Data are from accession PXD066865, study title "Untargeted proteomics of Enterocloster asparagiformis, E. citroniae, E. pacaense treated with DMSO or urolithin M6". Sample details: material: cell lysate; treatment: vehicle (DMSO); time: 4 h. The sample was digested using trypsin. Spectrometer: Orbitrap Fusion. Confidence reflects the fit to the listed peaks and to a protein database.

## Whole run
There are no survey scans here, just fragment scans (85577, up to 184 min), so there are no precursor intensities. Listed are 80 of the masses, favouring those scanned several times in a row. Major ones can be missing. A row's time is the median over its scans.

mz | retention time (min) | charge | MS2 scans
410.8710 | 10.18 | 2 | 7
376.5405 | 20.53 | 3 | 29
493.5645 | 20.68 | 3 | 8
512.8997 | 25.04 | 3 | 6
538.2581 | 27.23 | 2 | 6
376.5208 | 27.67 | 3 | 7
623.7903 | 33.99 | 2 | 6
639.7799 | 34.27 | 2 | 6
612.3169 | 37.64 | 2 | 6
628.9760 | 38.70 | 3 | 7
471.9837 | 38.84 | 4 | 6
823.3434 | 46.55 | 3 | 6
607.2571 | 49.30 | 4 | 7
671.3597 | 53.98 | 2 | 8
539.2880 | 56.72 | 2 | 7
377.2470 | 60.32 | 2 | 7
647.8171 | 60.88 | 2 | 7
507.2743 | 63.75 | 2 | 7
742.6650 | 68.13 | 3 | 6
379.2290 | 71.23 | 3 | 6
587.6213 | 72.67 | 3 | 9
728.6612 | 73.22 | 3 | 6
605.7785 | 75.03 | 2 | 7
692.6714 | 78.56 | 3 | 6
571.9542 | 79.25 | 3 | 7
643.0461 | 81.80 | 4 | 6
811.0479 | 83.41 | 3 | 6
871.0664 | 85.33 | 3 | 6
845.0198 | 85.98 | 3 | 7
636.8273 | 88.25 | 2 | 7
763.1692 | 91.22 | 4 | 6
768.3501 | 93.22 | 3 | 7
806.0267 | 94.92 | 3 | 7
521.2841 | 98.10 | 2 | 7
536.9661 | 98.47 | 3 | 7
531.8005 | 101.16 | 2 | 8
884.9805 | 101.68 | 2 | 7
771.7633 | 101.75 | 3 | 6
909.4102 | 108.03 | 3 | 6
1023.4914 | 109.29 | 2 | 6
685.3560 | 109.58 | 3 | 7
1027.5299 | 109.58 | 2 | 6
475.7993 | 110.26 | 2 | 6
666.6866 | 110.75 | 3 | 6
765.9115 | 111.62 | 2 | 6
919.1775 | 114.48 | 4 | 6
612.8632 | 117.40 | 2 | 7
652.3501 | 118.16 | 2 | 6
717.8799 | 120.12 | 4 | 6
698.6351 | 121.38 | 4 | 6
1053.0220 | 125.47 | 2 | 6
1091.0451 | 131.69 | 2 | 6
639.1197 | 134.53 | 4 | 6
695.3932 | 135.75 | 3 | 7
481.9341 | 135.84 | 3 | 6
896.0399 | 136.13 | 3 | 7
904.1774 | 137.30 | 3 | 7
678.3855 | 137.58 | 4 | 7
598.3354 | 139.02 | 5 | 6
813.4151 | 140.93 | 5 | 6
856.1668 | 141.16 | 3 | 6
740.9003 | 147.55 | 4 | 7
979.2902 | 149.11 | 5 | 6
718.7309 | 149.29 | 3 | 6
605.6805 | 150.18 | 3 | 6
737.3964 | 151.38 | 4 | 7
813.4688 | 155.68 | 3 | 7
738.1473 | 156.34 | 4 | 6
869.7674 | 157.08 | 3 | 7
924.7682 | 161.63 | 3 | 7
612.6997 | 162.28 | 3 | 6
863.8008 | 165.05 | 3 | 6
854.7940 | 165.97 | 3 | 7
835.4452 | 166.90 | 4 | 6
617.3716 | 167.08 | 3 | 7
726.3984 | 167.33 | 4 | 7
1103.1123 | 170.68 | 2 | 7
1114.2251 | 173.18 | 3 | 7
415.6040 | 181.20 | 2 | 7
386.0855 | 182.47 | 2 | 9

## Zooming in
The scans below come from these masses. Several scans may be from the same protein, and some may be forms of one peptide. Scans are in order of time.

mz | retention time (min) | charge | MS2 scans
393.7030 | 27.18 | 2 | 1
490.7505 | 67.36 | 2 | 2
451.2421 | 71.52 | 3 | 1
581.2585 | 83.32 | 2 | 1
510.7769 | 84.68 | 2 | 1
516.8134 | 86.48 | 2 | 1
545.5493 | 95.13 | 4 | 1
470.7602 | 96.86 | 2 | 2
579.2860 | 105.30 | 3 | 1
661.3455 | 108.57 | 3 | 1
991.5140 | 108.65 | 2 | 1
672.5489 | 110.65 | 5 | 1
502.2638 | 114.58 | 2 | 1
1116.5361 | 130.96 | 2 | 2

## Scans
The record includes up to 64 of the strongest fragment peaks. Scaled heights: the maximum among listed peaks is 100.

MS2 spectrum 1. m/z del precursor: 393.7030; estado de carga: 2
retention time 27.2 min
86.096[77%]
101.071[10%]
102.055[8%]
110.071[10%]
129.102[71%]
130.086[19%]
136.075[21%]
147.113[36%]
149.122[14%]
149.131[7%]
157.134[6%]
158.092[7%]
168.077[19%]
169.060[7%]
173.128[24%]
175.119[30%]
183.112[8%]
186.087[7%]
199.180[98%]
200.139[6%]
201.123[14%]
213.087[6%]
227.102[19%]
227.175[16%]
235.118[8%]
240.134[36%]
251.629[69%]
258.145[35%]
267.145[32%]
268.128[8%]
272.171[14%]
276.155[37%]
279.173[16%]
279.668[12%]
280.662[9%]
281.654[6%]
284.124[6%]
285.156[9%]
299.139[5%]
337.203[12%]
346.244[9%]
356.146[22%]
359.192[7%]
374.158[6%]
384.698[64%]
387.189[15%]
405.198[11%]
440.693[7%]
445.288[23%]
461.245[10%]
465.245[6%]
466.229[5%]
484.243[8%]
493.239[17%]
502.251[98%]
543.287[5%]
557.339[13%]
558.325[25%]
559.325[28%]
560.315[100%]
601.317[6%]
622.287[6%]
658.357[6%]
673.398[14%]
Explained peaks: a1 101.071 | imm E 102.055 | y1-H2O 129.102 | y1-NH3 130.086 | y1 147.113 | a2 158.092 | b2-H2O 168.077 | b2-NH3 169.060 | b2 186.087 | y4²⁺ 251.629 | y2-H2O 258.145 | b3-H2O 267.145 | b3-NH3 268.128 | y2 276.155 | b3 285.156 | PEE internal 356.146 | precursor-H2O²⁺ 384.698 | y3-H2O 387.189 | y3 405.198 | y4-H2O 484.243 | b5-H2O 493.239 | y4 502.251 | y5 601.317 | b6-H2O 622.287
Candidates: {"QGVPEEK": "99%"}
Protein: Anaerobic sulfite reductase subunit AsrB (asrB, A0ABV1DC31, Enterocloster hominis)

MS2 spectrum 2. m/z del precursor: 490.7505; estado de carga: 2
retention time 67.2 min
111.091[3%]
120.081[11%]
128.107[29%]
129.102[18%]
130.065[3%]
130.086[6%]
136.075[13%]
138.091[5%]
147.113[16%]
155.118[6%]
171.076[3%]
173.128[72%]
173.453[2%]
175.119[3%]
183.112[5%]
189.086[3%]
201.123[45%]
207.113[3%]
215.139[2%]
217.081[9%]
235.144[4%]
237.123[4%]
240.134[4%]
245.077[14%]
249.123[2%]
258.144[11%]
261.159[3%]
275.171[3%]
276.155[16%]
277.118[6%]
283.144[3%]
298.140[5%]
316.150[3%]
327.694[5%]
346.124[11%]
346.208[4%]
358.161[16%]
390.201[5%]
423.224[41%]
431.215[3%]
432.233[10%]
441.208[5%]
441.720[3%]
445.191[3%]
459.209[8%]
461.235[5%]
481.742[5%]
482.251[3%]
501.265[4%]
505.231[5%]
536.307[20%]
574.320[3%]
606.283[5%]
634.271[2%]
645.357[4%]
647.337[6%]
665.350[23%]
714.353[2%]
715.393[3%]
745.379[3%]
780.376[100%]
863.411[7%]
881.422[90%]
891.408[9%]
Explained peaks: imm F 120.081 | y1-H2O 129.102 | y1-NH3 130.086 | y1 147.113 | a2 173.128 | b2-H2O 183.112 | TD-CO internal 189.086 | b2 201.123 | TD internal 217.081 | DE internal 245.077 | FE-CO internal 249.123 | y2-H2O 258.144 | IF internal 261.159 | y2 276.155 | FE internal 277.118 | b3-H2O 298.140 | b3 316.150 | TDE internal 346.124 | DEI internal 358.161 | EIF internal 390.201 | y3 423.224 | b4 445.191 | TDEI internal 459.209 | precursor-H2O²⁺ 481.742 | DEIF internal 505.231 | y4 536.307 | y5-H2O 647.337 | y5 665.350 | y6 780.376 | y7-H2O 863.411 | y7 881.422
Candidates: {"VTDEIFEK": "99%"}
Protein: Anaerobic sulfite reductase subunit AsrB (asrB, A0ABV1DC31, Enterocloster hominis)

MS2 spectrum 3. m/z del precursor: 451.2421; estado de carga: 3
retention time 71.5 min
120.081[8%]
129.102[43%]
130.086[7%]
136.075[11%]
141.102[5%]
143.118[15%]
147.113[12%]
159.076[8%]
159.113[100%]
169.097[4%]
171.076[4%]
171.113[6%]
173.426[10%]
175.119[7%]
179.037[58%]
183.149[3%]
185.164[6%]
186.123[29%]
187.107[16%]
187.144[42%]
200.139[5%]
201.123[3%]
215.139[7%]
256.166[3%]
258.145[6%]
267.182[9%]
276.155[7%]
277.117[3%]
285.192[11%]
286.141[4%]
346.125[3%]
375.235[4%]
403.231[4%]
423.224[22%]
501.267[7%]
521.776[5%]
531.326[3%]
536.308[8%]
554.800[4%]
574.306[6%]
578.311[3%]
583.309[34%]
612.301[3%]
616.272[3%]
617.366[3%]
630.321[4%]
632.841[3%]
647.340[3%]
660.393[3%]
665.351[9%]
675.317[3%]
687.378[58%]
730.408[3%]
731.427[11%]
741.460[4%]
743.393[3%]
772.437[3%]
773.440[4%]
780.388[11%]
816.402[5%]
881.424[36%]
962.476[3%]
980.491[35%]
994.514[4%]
Against scan 2, the neutral mass is about 371.22 Da heavier. Shared peaks include scan 2's y1, y2, y3, y4, y5, y6 and y7. Moved by the same mass: that scan's b4 to 816.402 (b8 here).
Explained peaks: imm F 120.081 | y1-H2O 129.102 | y1-NH3 130.086 | y1 147.113 | a2 159.113 | b2-H2O 169.097 | GK internal 186.123 | b2 187.107 | VT internal 201.123 | y2-H2O 258.145 | y2 276.155 | FE internal 277.117 | VGK internal 285.192 | TDE internal 346.125 | y3 423.224 | y4 536.308 | y9²⁺ 554.800 | y10-H2O²⁺ 574.306 | y10²⁺ 583.309 | y11²⁺ 632.841 | y5-H2O 647.340 | y5 665.351 | y6 780.388 | b8 816.402 | y7 881.424 | y8-H2O 962.476 | y8 980.491
Candidates: {"SVGKVTDEIFEK": "99%"}
Protein: Anaerobic sulfite reductase subunit AsrB (asrB, A0ABV1DC31, Enterocloster hominis)

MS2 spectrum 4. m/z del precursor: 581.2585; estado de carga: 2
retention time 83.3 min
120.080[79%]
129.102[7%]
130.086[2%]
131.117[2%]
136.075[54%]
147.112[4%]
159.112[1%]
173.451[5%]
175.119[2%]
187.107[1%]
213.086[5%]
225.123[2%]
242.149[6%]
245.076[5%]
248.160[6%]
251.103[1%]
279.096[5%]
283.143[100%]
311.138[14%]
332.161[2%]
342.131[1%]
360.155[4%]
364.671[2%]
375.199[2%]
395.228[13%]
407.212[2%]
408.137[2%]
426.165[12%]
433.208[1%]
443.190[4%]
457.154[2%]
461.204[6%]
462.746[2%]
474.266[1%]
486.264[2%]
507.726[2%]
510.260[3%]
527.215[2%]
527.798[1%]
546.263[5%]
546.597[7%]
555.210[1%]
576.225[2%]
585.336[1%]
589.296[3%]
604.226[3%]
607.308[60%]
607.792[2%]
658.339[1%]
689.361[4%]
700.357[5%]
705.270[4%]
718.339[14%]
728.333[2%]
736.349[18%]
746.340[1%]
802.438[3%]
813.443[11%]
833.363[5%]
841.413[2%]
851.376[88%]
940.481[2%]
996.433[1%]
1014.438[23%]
Explained peaks: imm F 120.080 | y1-H2O 129.102 | y1-NH3 130.086 | imm Y 136.075 | y1 147.112 | PD internal 213.086 | DE internal 245.076 | y2 248.160 | YD-CO internal 251.103 | YD internal 279.096 | a2 283.143 | b2 311.138 | DEP internal 342.131 | PDF internal 360.155 | y3 395.228 | YDE internal 408.137 | b3 426.165 | DEPD internal 457.154 | PDFT internal 461.204 | y8²⁺ 507.726 | y4 510.260 | a4 527.215 | b4 555.210 | y5-H2O 589.296 | y5 607.308 | y6-H2O 718.339 | y6 736.349 | y7-H2O 833.363 | y7 851.376 | y8-H2O 996.433 | y8 1014.438
Candidates: {"FYDEPDFTK": "99%"}
Protein: Anaerobic sulfite reductase subunit AsrB (asrB, A0ABV1DC31, Enterocloster hominis)

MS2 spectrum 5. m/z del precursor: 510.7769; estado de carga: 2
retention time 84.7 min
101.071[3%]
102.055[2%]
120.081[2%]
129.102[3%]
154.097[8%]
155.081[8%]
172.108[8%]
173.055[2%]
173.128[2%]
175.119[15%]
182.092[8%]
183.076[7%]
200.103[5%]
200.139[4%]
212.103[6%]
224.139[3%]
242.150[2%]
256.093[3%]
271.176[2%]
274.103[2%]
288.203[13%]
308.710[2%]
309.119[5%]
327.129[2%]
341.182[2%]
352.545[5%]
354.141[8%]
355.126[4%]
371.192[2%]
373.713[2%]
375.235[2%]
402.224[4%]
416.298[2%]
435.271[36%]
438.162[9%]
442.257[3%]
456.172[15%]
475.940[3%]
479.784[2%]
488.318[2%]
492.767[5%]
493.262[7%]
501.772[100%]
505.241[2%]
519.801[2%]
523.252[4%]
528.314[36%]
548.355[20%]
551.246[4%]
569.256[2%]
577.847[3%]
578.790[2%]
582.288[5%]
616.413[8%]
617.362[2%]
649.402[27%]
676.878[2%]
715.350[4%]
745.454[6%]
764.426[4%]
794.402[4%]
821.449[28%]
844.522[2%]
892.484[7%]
Explained peaks: a1 101.071 | imm F 120.081 | a2 172.108 | GD internal 173.055 | y1 175.119 | b2-H2O 182.092 | b2-NH3 183.076 | b2 200.103 | GDT-H2O internal 256.093 | y2-NH3 271.176 | GDT internal 274.103 | y2 288.203 | b4-H2O 354.141 | b4-NH3 355.126 | y6-H2O²⁺ 373.713 | y7-H2O²⁺ 402.224 | y3 435.271 | b5-NH3 456.172 | precursor-H2O²⁺ 501.772 | y4 548.355 | b6-NH3 569.256 | y5 649.402 | y6 764.426 | y7 821.449 | y8 892.484
Candidates: {"QAGDTLFLR": "99%"}
Protein: Anaerobic sulfite reductase subunit AsrB (asrB, A0ABV1DC31, Enterocloster hominis)

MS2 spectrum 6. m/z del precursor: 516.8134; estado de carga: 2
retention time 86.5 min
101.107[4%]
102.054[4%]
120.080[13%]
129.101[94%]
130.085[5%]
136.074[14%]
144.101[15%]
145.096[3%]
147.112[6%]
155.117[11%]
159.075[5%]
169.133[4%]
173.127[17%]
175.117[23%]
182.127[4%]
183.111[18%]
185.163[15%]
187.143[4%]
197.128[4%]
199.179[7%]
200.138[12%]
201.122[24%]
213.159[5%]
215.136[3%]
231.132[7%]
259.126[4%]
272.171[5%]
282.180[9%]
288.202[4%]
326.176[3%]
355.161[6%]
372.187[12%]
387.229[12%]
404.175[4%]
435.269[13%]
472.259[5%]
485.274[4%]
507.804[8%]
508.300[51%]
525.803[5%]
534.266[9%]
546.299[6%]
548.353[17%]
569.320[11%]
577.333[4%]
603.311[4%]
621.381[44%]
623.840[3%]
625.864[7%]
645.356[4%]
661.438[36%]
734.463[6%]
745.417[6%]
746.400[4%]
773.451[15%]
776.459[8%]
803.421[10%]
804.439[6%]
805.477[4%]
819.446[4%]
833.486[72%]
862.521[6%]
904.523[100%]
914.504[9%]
Explained peaks: a1 101.107 | imm F 120.080 | y1 175.117 | b2-H2O 182.127 | b2-NH3 183.111 | b2 200.138 | y2 288.202 | b4-NH3 355.161 | b4 372.187 | y3 435.269 | b5 485.274 | precursor-H2O²⁺ 507.804 | precursor-NH3²⁺ 508.300 | y4 548.353 | y5 661.438 | b7 745.417 | y6 776.459 | y7 833.486 | y8 904.523
Candidates: {"KAGDILFLR": "99%"}
Protein: a variant or close relative of Anaerobic sulfite reductase subunit AsrB (asrB, A0ABV1DC31, Enterocloster hominis)

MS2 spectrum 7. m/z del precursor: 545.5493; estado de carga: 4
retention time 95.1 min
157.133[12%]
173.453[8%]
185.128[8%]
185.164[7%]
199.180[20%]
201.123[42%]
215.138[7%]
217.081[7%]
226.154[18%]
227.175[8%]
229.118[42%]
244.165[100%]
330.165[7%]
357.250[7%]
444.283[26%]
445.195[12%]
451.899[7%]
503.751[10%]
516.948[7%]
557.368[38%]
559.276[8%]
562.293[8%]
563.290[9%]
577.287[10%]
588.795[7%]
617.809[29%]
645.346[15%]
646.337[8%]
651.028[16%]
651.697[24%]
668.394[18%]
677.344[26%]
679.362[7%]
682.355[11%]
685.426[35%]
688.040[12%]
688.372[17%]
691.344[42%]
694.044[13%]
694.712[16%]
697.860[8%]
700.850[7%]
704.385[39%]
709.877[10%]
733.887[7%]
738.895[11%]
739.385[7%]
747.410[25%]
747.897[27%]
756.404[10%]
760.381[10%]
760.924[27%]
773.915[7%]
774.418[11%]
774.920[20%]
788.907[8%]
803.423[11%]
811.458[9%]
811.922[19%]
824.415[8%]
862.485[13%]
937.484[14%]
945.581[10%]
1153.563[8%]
Explained peaks: a2 201.123 | TD internal 217.081 | y2-H2O 226.154 | b2 229.118 | y2 244.165 | b3 330.165 | y3 357.250 | y4 444.283 | b4 445.195 | y5 557.368 | b11²⁺ 617.809 | y17³⁺ 651.028 | y6-NH3 668.394 | y6 685.426 | b12²⁺ 691.344 | y18³⁺ 694.044 | y13-NH3²⁺ 738.895 | y13²⁺ 747.410 | y14²⁺ 811.458 | b14²⁺ 811.922 | y8 945.581
Candidates: {"VETDIKPEHGQFLQLSIPK": "99%"}
Protein: Anaerobic sulfite reductase subunit AsrB (asrB, A0ABV1DC31, Enterocloster hominis)

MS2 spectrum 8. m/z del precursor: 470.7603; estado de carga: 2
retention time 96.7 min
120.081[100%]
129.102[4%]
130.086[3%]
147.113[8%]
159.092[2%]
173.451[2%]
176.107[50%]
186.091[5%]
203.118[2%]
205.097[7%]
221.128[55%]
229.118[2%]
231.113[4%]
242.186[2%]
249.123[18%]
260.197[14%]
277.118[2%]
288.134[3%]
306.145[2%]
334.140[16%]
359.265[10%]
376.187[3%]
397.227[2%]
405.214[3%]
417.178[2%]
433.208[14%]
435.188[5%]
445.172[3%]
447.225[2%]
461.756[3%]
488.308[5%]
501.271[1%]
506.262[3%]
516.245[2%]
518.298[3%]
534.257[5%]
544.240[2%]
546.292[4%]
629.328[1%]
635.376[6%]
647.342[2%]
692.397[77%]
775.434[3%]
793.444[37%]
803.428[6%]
Explained peaks: imm F 120.081 | y1-H2O 129.102 | y1-NH3 130.086 | y1 147.113 | GF internal 205.097 | a2 221.128 | EV internal 229.118 | b2-H2O 231.113 | y2-H2O 242.186 | b2 249.123 | y2 260.197 | FE internal 277.118 | b3-H2O 288.134 | b3 306.145 | GFE internal 334.140 | y3 359.265 | FEV internal 376.187 | y7²⁺ 397.227 | GFEV internal 433.208 | TGFE internal 435.188 | precursor-H2O²⁺ 461.756 | y4 488.308 | y5 635.376 | y6 692.397 | y7-H2O 775.434 | y7 793.444
Candidates: {"FTGFEVLK": "99%"}
Protein: Anaerobic sulfite reductase subunit AsrB (asrB, A0ABV1DC31, Enterocloster hominis)

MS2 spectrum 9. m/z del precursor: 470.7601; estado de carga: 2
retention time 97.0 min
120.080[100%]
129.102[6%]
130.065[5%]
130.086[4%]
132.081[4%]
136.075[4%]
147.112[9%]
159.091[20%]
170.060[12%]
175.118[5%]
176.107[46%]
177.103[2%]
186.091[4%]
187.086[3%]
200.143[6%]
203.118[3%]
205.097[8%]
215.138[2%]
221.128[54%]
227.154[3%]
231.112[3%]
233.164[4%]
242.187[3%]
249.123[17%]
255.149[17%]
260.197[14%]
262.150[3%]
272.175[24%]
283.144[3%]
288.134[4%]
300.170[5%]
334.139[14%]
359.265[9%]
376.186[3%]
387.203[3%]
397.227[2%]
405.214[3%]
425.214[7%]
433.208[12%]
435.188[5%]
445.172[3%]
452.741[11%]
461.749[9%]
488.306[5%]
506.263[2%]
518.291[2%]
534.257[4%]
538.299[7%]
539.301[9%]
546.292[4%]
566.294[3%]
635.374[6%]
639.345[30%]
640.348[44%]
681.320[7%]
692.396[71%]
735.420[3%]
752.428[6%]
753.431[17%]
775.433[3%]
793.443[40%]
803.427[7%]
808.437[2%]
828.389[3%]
The same precursor as scan 8 and at about the same time. Recurring here: that scan's y1, y2, y3, y4, y5, y6, y7 and y7²⁺.
Explained peaks: imm F 120.080 | y1-H2O 129.102 | y1-NH3 130.086 | y1 147.112 | GF-CO internal 177.103 | GF internal 205.097 | a2 221.128 | b2-H2O 231.112 | y2-H2O 242.187 | b2 249.123 | y2 260.197 | b3-H2O 288.134 | GFE internal 334.139 | y3 359.265 | FEV internal 376.186 | y7²⁺ 397.227 | GFEV internal 433.208 | TGFE internal 435.188 | y4 488.306 | y5 635.374 | b6 681.320 | y6 692.396 | y7-H2O 775.433 | y7 793.443
Candidates: {"FTGFEVLK": "99%"}
Protein: Anaerobic sulfite reductase subunit AsrB (asrB, A0ABV1DC31, Enterocloster hominis)
Likely interfering peptide: WITLYSR, charge 2, m/z 469.76; its peaks: y1 175.118 | y2 262.150 | b2 300.170 | y3 425.214 | y4 538.299 | y5 639.345 | y6 752.428

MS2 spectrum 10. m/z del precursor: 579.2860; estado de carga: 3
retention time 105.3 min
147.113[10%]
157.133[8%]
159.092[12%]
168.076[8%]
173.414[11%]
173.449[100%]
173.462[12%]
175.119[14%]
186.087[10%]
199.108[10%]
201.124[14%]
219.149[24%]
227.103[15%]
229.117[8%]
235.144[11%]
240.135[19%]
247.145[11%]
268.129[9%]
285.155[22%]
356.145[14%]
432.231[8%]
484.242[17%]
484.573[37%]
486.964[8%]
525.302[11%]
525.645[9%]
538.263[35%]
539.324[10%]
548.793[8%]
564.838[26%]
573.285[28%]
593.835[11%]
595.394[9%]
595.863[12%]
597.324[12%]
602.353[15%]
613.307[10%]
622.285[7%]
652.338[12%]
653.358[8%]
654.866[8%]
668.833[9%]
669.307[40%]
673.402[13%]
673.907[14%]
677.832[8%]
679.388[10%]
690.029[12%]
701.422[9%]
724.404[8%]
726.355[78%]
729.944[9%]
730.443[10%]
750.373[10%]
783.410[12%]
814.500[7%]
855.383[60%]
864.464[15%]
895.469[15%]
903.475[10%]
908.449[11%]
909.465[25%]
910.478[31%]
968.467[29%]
Relative to scan 1, the neutral mass is about 949.44 Da heavier. Shared peaks include scan 1's b2 and b3. Shifted by that mass, divided by the ion's charge: that scan's y4²⁺ to 726.355 (y11²⁺ here).
Explained peaks: imm W 159.092 | b2-H2O 168.076 | y1 175.119 | b2 186.087 | b3-NH3 268.129 | b3 285.155 | PEE internal 356.145 | b8-H2O²⁺ 432.231 | PEEK internal 484.242 | y11³⁺ 484.573 | y4 538.263 | y8²⁺ 548.793 | precursor-H2O³⁺ 573.285 | PEEKI internal 597.324 | y9²⁺ 613.307 | b6-H2O 622.285 | y10-H2O²⁺ 668.833 | y5 669.307 | y10²⁺ 677.832 | y11²⁺ 726.355 | b7-H2O 750.373 | PEEKIW internal 783.410 | y6 855.383 | y7 968.467
Candidates: {"QGVPEEKIWMSFER": "99%"}
Protein: Anaerobic sulfite reductase subunit AsrB (asrB, A0ABV1DC31, Enterocloster hominis)

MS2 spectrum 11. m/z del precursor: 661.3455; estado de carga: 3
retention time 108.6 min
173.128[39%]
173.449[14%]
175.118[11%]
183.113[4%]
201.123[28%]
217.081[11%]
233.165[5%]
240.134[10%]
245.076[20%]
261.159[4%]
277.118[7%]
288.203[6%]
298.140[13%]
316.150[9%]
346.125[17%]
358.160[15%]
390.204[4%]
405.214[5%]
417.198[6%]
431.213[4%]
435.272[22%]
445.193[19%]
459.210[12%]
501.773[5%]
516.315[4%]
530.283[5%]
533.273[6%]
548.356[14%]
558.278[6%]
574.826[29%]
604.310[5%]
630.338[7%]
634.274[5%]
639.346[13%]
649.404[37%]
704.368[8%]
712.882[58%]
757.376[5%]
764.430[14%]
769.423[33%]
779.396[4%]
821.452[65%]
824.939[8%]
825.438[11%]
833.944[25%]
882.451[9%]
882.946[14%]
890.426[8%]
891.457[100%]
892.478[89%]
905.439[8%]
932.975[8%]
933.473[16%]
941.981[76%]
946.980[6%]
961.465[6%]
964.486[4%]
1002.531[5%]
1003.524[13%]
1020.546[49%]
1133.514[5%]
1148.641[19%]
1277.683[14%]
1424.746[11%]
Compared with scan 5, this peptide measures about 961.48 Da heavier. Recurring here: scan 5's y1, y2, y3, y4, y5, y6 and y7.
Explained peaks: a2 173.128 | y1 175.118 | b2-H2O 183.113 | b2 201.123 | TD internal 217.081 | IF-CO internal 233.165 | DE internal 245.076 | IF internal 261.159 | FE internal 277.118 | y2 288.203 | b3-H2O 298.140 | b3 316.150 | TDE internal 346.125 | DEI internal 358.160 | EIF internal 390.204 | FEK internal 405.214 | a4 417.198 | y3 435.272 | b4 445.193 | TDEI internal 459.210 | y9-H2O²⁺ 501.773 | a5 530.283 | FEKQ internal 533.273 | y4 548.356 | b5 558.278 | y10²⁺ 574.826 | y11-H2O²⁺ 630.338 | y11²⁺ 639.346 | y5 649.404 | y12-NH3²⁺ 704.368 | y12²⁺ 712.882 | y6 764.430 | y13²⁺ 769.423 | y7 821.452 | y14-H2O²⁺ 824.939 | y14-H2O²⁺+i 825.438 | y14²⁺ 833.944 | y15-H2O²⁺ 882.451 | y15-NH3²⁺ 882.946 | y15²⁺ 891.457 | y16-H2O²⁺ 932.975 | y16-NH3²⁺ 933.473 | y16²⁺ 941.981 | y9-H2O 1002.531 | y9-NH3 1003.524 | y9 1020.546 | y10 1148.641 | y11 1277.683 | y12 1424.746
Candidates: {"VTDEIFEKQAGDTLFLR": "99%"}
Protein: Anaerobic sulfite reductase subunit AsrB (asrB, A0ABV1DC31, Enterocloster hominis)

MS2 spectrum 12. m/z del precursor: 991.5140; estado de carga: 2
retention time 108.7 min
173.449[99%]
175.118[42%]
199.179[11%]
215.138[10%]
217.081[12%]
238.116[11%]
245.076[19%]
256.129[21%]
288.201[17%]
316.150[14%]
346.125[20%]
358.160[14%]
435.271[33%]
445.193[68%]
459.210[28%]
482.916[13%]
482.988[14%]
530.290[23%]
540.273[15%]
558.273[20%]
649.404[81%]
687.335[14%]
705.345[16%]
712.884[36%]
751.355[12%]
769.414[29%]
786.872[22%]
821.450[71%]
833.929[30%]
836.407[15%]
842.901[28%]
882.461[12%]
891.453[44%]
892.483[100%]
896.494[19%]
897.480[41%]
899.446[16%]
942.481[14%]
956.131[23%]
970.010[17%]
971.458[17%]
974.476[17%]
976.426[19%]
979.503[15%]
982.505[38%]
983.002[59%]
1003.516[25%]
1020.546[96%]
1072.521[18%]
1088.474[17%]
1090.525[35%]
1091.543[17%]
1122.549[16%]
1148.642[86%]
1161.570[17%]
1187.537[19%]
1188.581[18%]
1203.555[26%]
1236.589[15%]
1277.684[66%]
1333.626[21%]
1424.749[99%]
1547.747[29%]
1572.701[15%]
Same neutral mass as scan 11, in a different charge state and at about the same time. The peaks in common include scan 11's y9, y10, y11, y12, y12²⁺, y13²⁺, y14²⁺ and y15²⁺.
Explained peaks: y1 175.118 | TL internal 215.138 | TD internal 217.081 | DE internal 245.076 | y2 288.201 | b3 316.150 | TDE internal 346.125 | DEI internal 358.160 | y3 435.271 | b4 445.193 | TDEI internal 459.210 | b5-H2O 540.273 | b5 558.273 | y5 649.404 | b6-H2O 687.335 | b6 705.345 | y12²⁺ 712.884 | y13²⁺ 769.414 | y7 821.450 | y14²⁺ 833.929 | y15-H2O²⁺ 882.461 | y15²⁺ 891.453 | y8 892.483 | precursor-H2O²⁺ 982.505 | precursor-NH3²⁺ 983.002 | y9-NH3 1003.516 | y9 1020.546 | b9-H2O 1072.521 | b9 1090.525 | y10 1148.642 | b10 1161.570 | y11 1277.684 | b12 1333.626 | y12 1424.749 | b14 1547.747
Candidates: {"VTDEIFEKQAGDTLFLR": "99%"}
Protein: Anaerobic sulfite reductase subunit AsrB (asrB, A0ABV1DC31, Enterocloster hominis)

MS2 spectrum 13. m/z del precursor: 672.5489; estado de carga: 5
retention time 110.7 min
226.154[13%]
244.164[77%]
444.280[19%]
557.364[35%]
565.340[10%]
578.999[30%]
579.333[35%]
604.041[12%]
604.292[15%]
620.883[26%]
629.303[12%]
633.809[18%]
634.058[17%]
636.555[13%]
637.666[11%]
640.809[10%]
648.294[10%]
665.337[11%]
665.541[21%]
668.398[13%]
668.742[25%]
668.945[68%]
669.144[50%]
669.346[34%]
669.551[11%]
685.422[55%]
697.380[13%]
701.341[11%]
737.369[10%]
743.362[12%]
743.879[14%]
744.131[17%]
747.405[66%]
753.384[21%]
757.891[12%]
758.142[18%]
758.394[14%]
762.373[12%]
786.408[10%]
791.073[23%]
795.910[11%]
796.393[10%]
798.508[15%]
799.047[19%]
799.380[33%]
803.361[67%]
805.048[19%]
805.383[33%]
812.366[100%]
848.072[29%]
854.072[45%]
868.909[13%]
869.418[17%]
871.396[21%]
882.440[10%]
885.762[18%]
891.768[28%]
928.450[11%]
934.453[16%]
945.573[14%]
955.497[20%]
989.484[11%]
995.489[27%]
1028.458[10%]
Explained peaks: y2-H2O 226.154 | y2 244.164 | y4 444.280 | y5 557.364 | y15³⁺ 578.999 | y15³⁺+i 579.333 | y6-NH3 668.398 | precursor-H2O⁵⁺ 668.742 | precursor-NH3⁵⁺ 668.945 | precursor-NH3⁵⁺+i 669.144 | precursor-NH3⁵⁺+2i 669.346 | precursor-NH3⁵⁺+3i 669.551 | y6 685.422 | b18³⁺ 743.362 | y13²⁺ 747.405 | y7 798.508 | b13-H2O²⁺ 803.361 | b20³⁺ 805.048 | b20³⁺+i 805.383 | b13²⁺ 812.366 | b21³⁺ 854.072 | b14²⁺ 868.909 | b14²⁺+i 869.418 | b22³⁺ 891.768 | b23³⁺ 934.453 | y8 945.573
Candidates: {"ESLHEYTYRVETDIKPEHGQFLQLSIPK isolated at M+1": "90%"}
Protein: Anaerobic sulfite reductase subunit AsrB (asrB, A0ABV1DC31, Enterocloster hominis)

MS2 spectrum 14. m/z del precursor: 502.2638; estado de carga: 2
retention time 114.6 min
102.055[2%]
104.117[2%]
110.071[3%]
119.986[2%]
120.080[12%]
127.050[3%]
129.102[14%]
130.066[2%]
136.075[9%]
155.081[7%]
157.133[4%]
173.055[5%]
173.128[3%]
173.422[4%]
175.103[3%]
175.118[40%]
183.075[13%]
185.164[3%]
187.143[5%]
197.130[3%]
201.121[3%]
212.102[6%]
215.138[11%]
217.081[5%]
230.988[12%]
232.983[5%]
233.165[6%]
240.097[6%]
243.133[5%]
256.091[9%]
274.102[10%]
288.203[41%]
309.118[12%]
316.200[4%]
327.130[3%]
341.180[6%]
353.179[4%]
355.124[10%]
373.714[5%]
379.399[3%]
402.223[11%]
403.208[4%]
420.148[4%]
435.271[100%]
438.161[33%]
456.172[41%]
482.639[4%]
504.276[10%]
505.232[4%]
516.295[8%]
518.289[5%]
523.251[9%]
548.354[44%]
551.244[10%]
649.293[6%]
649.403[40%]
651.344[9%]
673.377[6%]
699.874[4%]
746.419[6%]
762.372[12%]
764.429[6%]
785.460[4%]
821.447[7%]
Against scan 5, this peptide measures about 17.03 Da lighter. Shared peaks include scan 5's y1, y2, y3, y4, y5, y6 and y7. Moved by the same mass: scan 5's b2 to 183.075.
Explained peaks: imm F 120.080 | a2 155.081 | GD internal 173.055 | y1 175.118 | b2 183.075 | TL-CO internal 187.143 | TL-H2O internal 197.130 | a3 212.102 | TL internal 215.138 | DT internal 217.081 | b3 240.097 | GDT-H2O internal 256.091 | GDT internal 274.102 | y2 288.203 | y5-H2O²⁺ 316.200 | a4 327.130 | b4 355.124 | y6-H2O²⁺ 373.714 | y7-H2O²⁺ 402.223 | y3 435.271 | b5-H2O 438.161 | b5 456.172 | y4 548.354 | b6-H2O 551.244 | y5 649.403 | y6-H2O 746.419 | y6 764.429 | y7 821.447
Candidates: {"(pyro)-QAGDTLFLR": "99%"}
Protein: Anaerobic sulfite reductase subunit AsrB (asrB, A0ABV1DC31, Enterocloster hominis)

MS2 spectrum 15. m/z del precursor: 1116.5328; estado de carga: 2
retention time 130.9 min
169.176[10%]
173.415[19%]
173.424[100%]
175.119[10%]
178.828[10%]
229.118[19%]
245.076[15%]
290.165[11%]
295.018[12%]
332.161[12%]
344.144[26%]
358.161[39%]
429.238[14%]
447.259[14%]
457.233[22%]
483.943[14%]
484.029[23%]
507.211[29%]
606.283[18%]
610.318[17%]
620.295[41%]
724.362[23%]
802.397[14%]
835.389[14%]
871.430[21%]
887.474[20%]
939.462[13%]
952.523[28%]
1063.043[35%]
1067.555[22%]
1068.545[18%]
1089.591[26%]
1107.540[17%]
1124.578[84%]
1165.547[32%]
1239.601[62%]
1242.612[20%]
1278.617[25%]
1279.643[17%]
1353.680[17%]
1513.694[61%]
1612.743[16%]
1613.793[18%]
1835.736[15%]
Explained peaks: b2 229.118 | DE internal 245.076 | DEV internal 344.144 | b3 358.161 | y4-H2O 429.238 | y4 447.259 | b4 457.233 | DEVY internal 507.211 | y5 610.318 | b5 620.295 | y6 724.362 | y7 871.430 | y9 1067.555 | precursor-H2O²⁺ 1107.540 | y10 1124.578 | y11 1239.601 | y13 1513.694 | y14 1612.743
Candidates: {"IDEVYVC[+58.0055]LDGPVFNYTQAK": "90%"}
Protein: Anaerobic sulfite reductase subunit AsrB (asrB, A0ABV1DC31, Enterocloster hominis)

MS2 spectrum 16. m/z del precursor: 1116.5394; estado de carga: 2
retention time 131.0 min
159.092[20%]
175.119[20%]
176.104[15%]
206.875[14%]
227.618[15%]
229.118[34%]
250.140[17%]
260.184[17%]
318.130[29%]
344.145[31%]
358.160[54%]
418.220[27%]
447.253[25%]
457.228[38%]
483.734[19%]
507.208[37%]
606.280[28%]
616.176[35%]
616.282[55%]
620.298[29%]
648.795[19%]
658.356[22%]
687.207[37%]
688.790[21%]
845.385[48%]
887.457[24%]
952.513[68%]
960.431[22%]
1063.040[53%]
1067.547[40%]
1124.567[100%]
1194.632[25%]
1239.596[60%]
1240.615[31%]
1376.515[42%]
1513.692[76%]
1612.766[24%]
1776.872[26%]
Same precursor as scan 15 and at about the same time. The peaks in common include that scan's b4, b5, y4, y9, y10, y11, y13 and y14.
Explained peaks: b2 229.118 | DEV internal 344.145 | b3 358.160 | y4 447.253 | b4 457.228 | DEVY internal 507.208 | b5 620.298 | y9 1067.547 | y10 1124.567 | y11 1239.596 | y13 1513.692 | y14 1612.766
Candidates: {"IDEVYVC[+58.0055]LDGPVFNYTQAK": "90%"}
Protein: Anaerobic sulfite reductase subunit AsrB (asrB, A0ABV1DC31, Enterocloster hominis)

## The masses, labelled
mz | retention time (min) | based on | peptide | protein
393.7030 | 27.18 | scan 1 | QGVPEEK | asrB
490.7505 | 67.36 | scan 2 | VTDEIFEK | asrB
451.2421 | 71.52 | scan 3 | SVGKVTDEIFEK | asrB
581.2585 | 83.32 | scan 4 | FYDEPDFTK | asrB
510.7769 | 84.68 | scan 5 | QAGDTLFLR | asrB
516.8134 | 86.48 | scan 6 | KAGDILFLR | a variant or close relative of asrB
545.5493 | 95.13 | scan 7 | VETDIKPEHGQFLQLSIPK | asrB
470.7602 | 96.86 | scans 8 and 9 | FTGFEVLK | asrB
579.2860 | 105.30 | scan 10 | QGVPEEKIWMSFER | asrB
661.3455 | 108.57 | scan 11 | VTDEIFEKQAGDTLFLR | asrB
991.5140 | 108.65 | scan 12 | VTDEIFEKQAGDTLFLR | asrB
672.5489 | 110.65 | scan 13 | ESLHEYTYRVETDIKPEHGQFLQLSIPK isolated at M+1 | asrB
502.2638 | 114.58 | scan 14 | (pyro)-QAGDTLFLR | asrB
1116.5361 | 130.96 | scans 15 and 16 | IDEVYVC[+58.0055]LDGPVFNYTQAK | asrB

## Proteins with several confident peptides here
- Scans 1, 2, 3, 4, 5, 6, 7, 8, 9, 10, 11, 12, 13, 14, 15 and 16: 12 peptides of Anaerobic sulfite reductase subunit AsrB (asrB, A0ABV1DC31, Enterocloster hominis) or of its close relatives.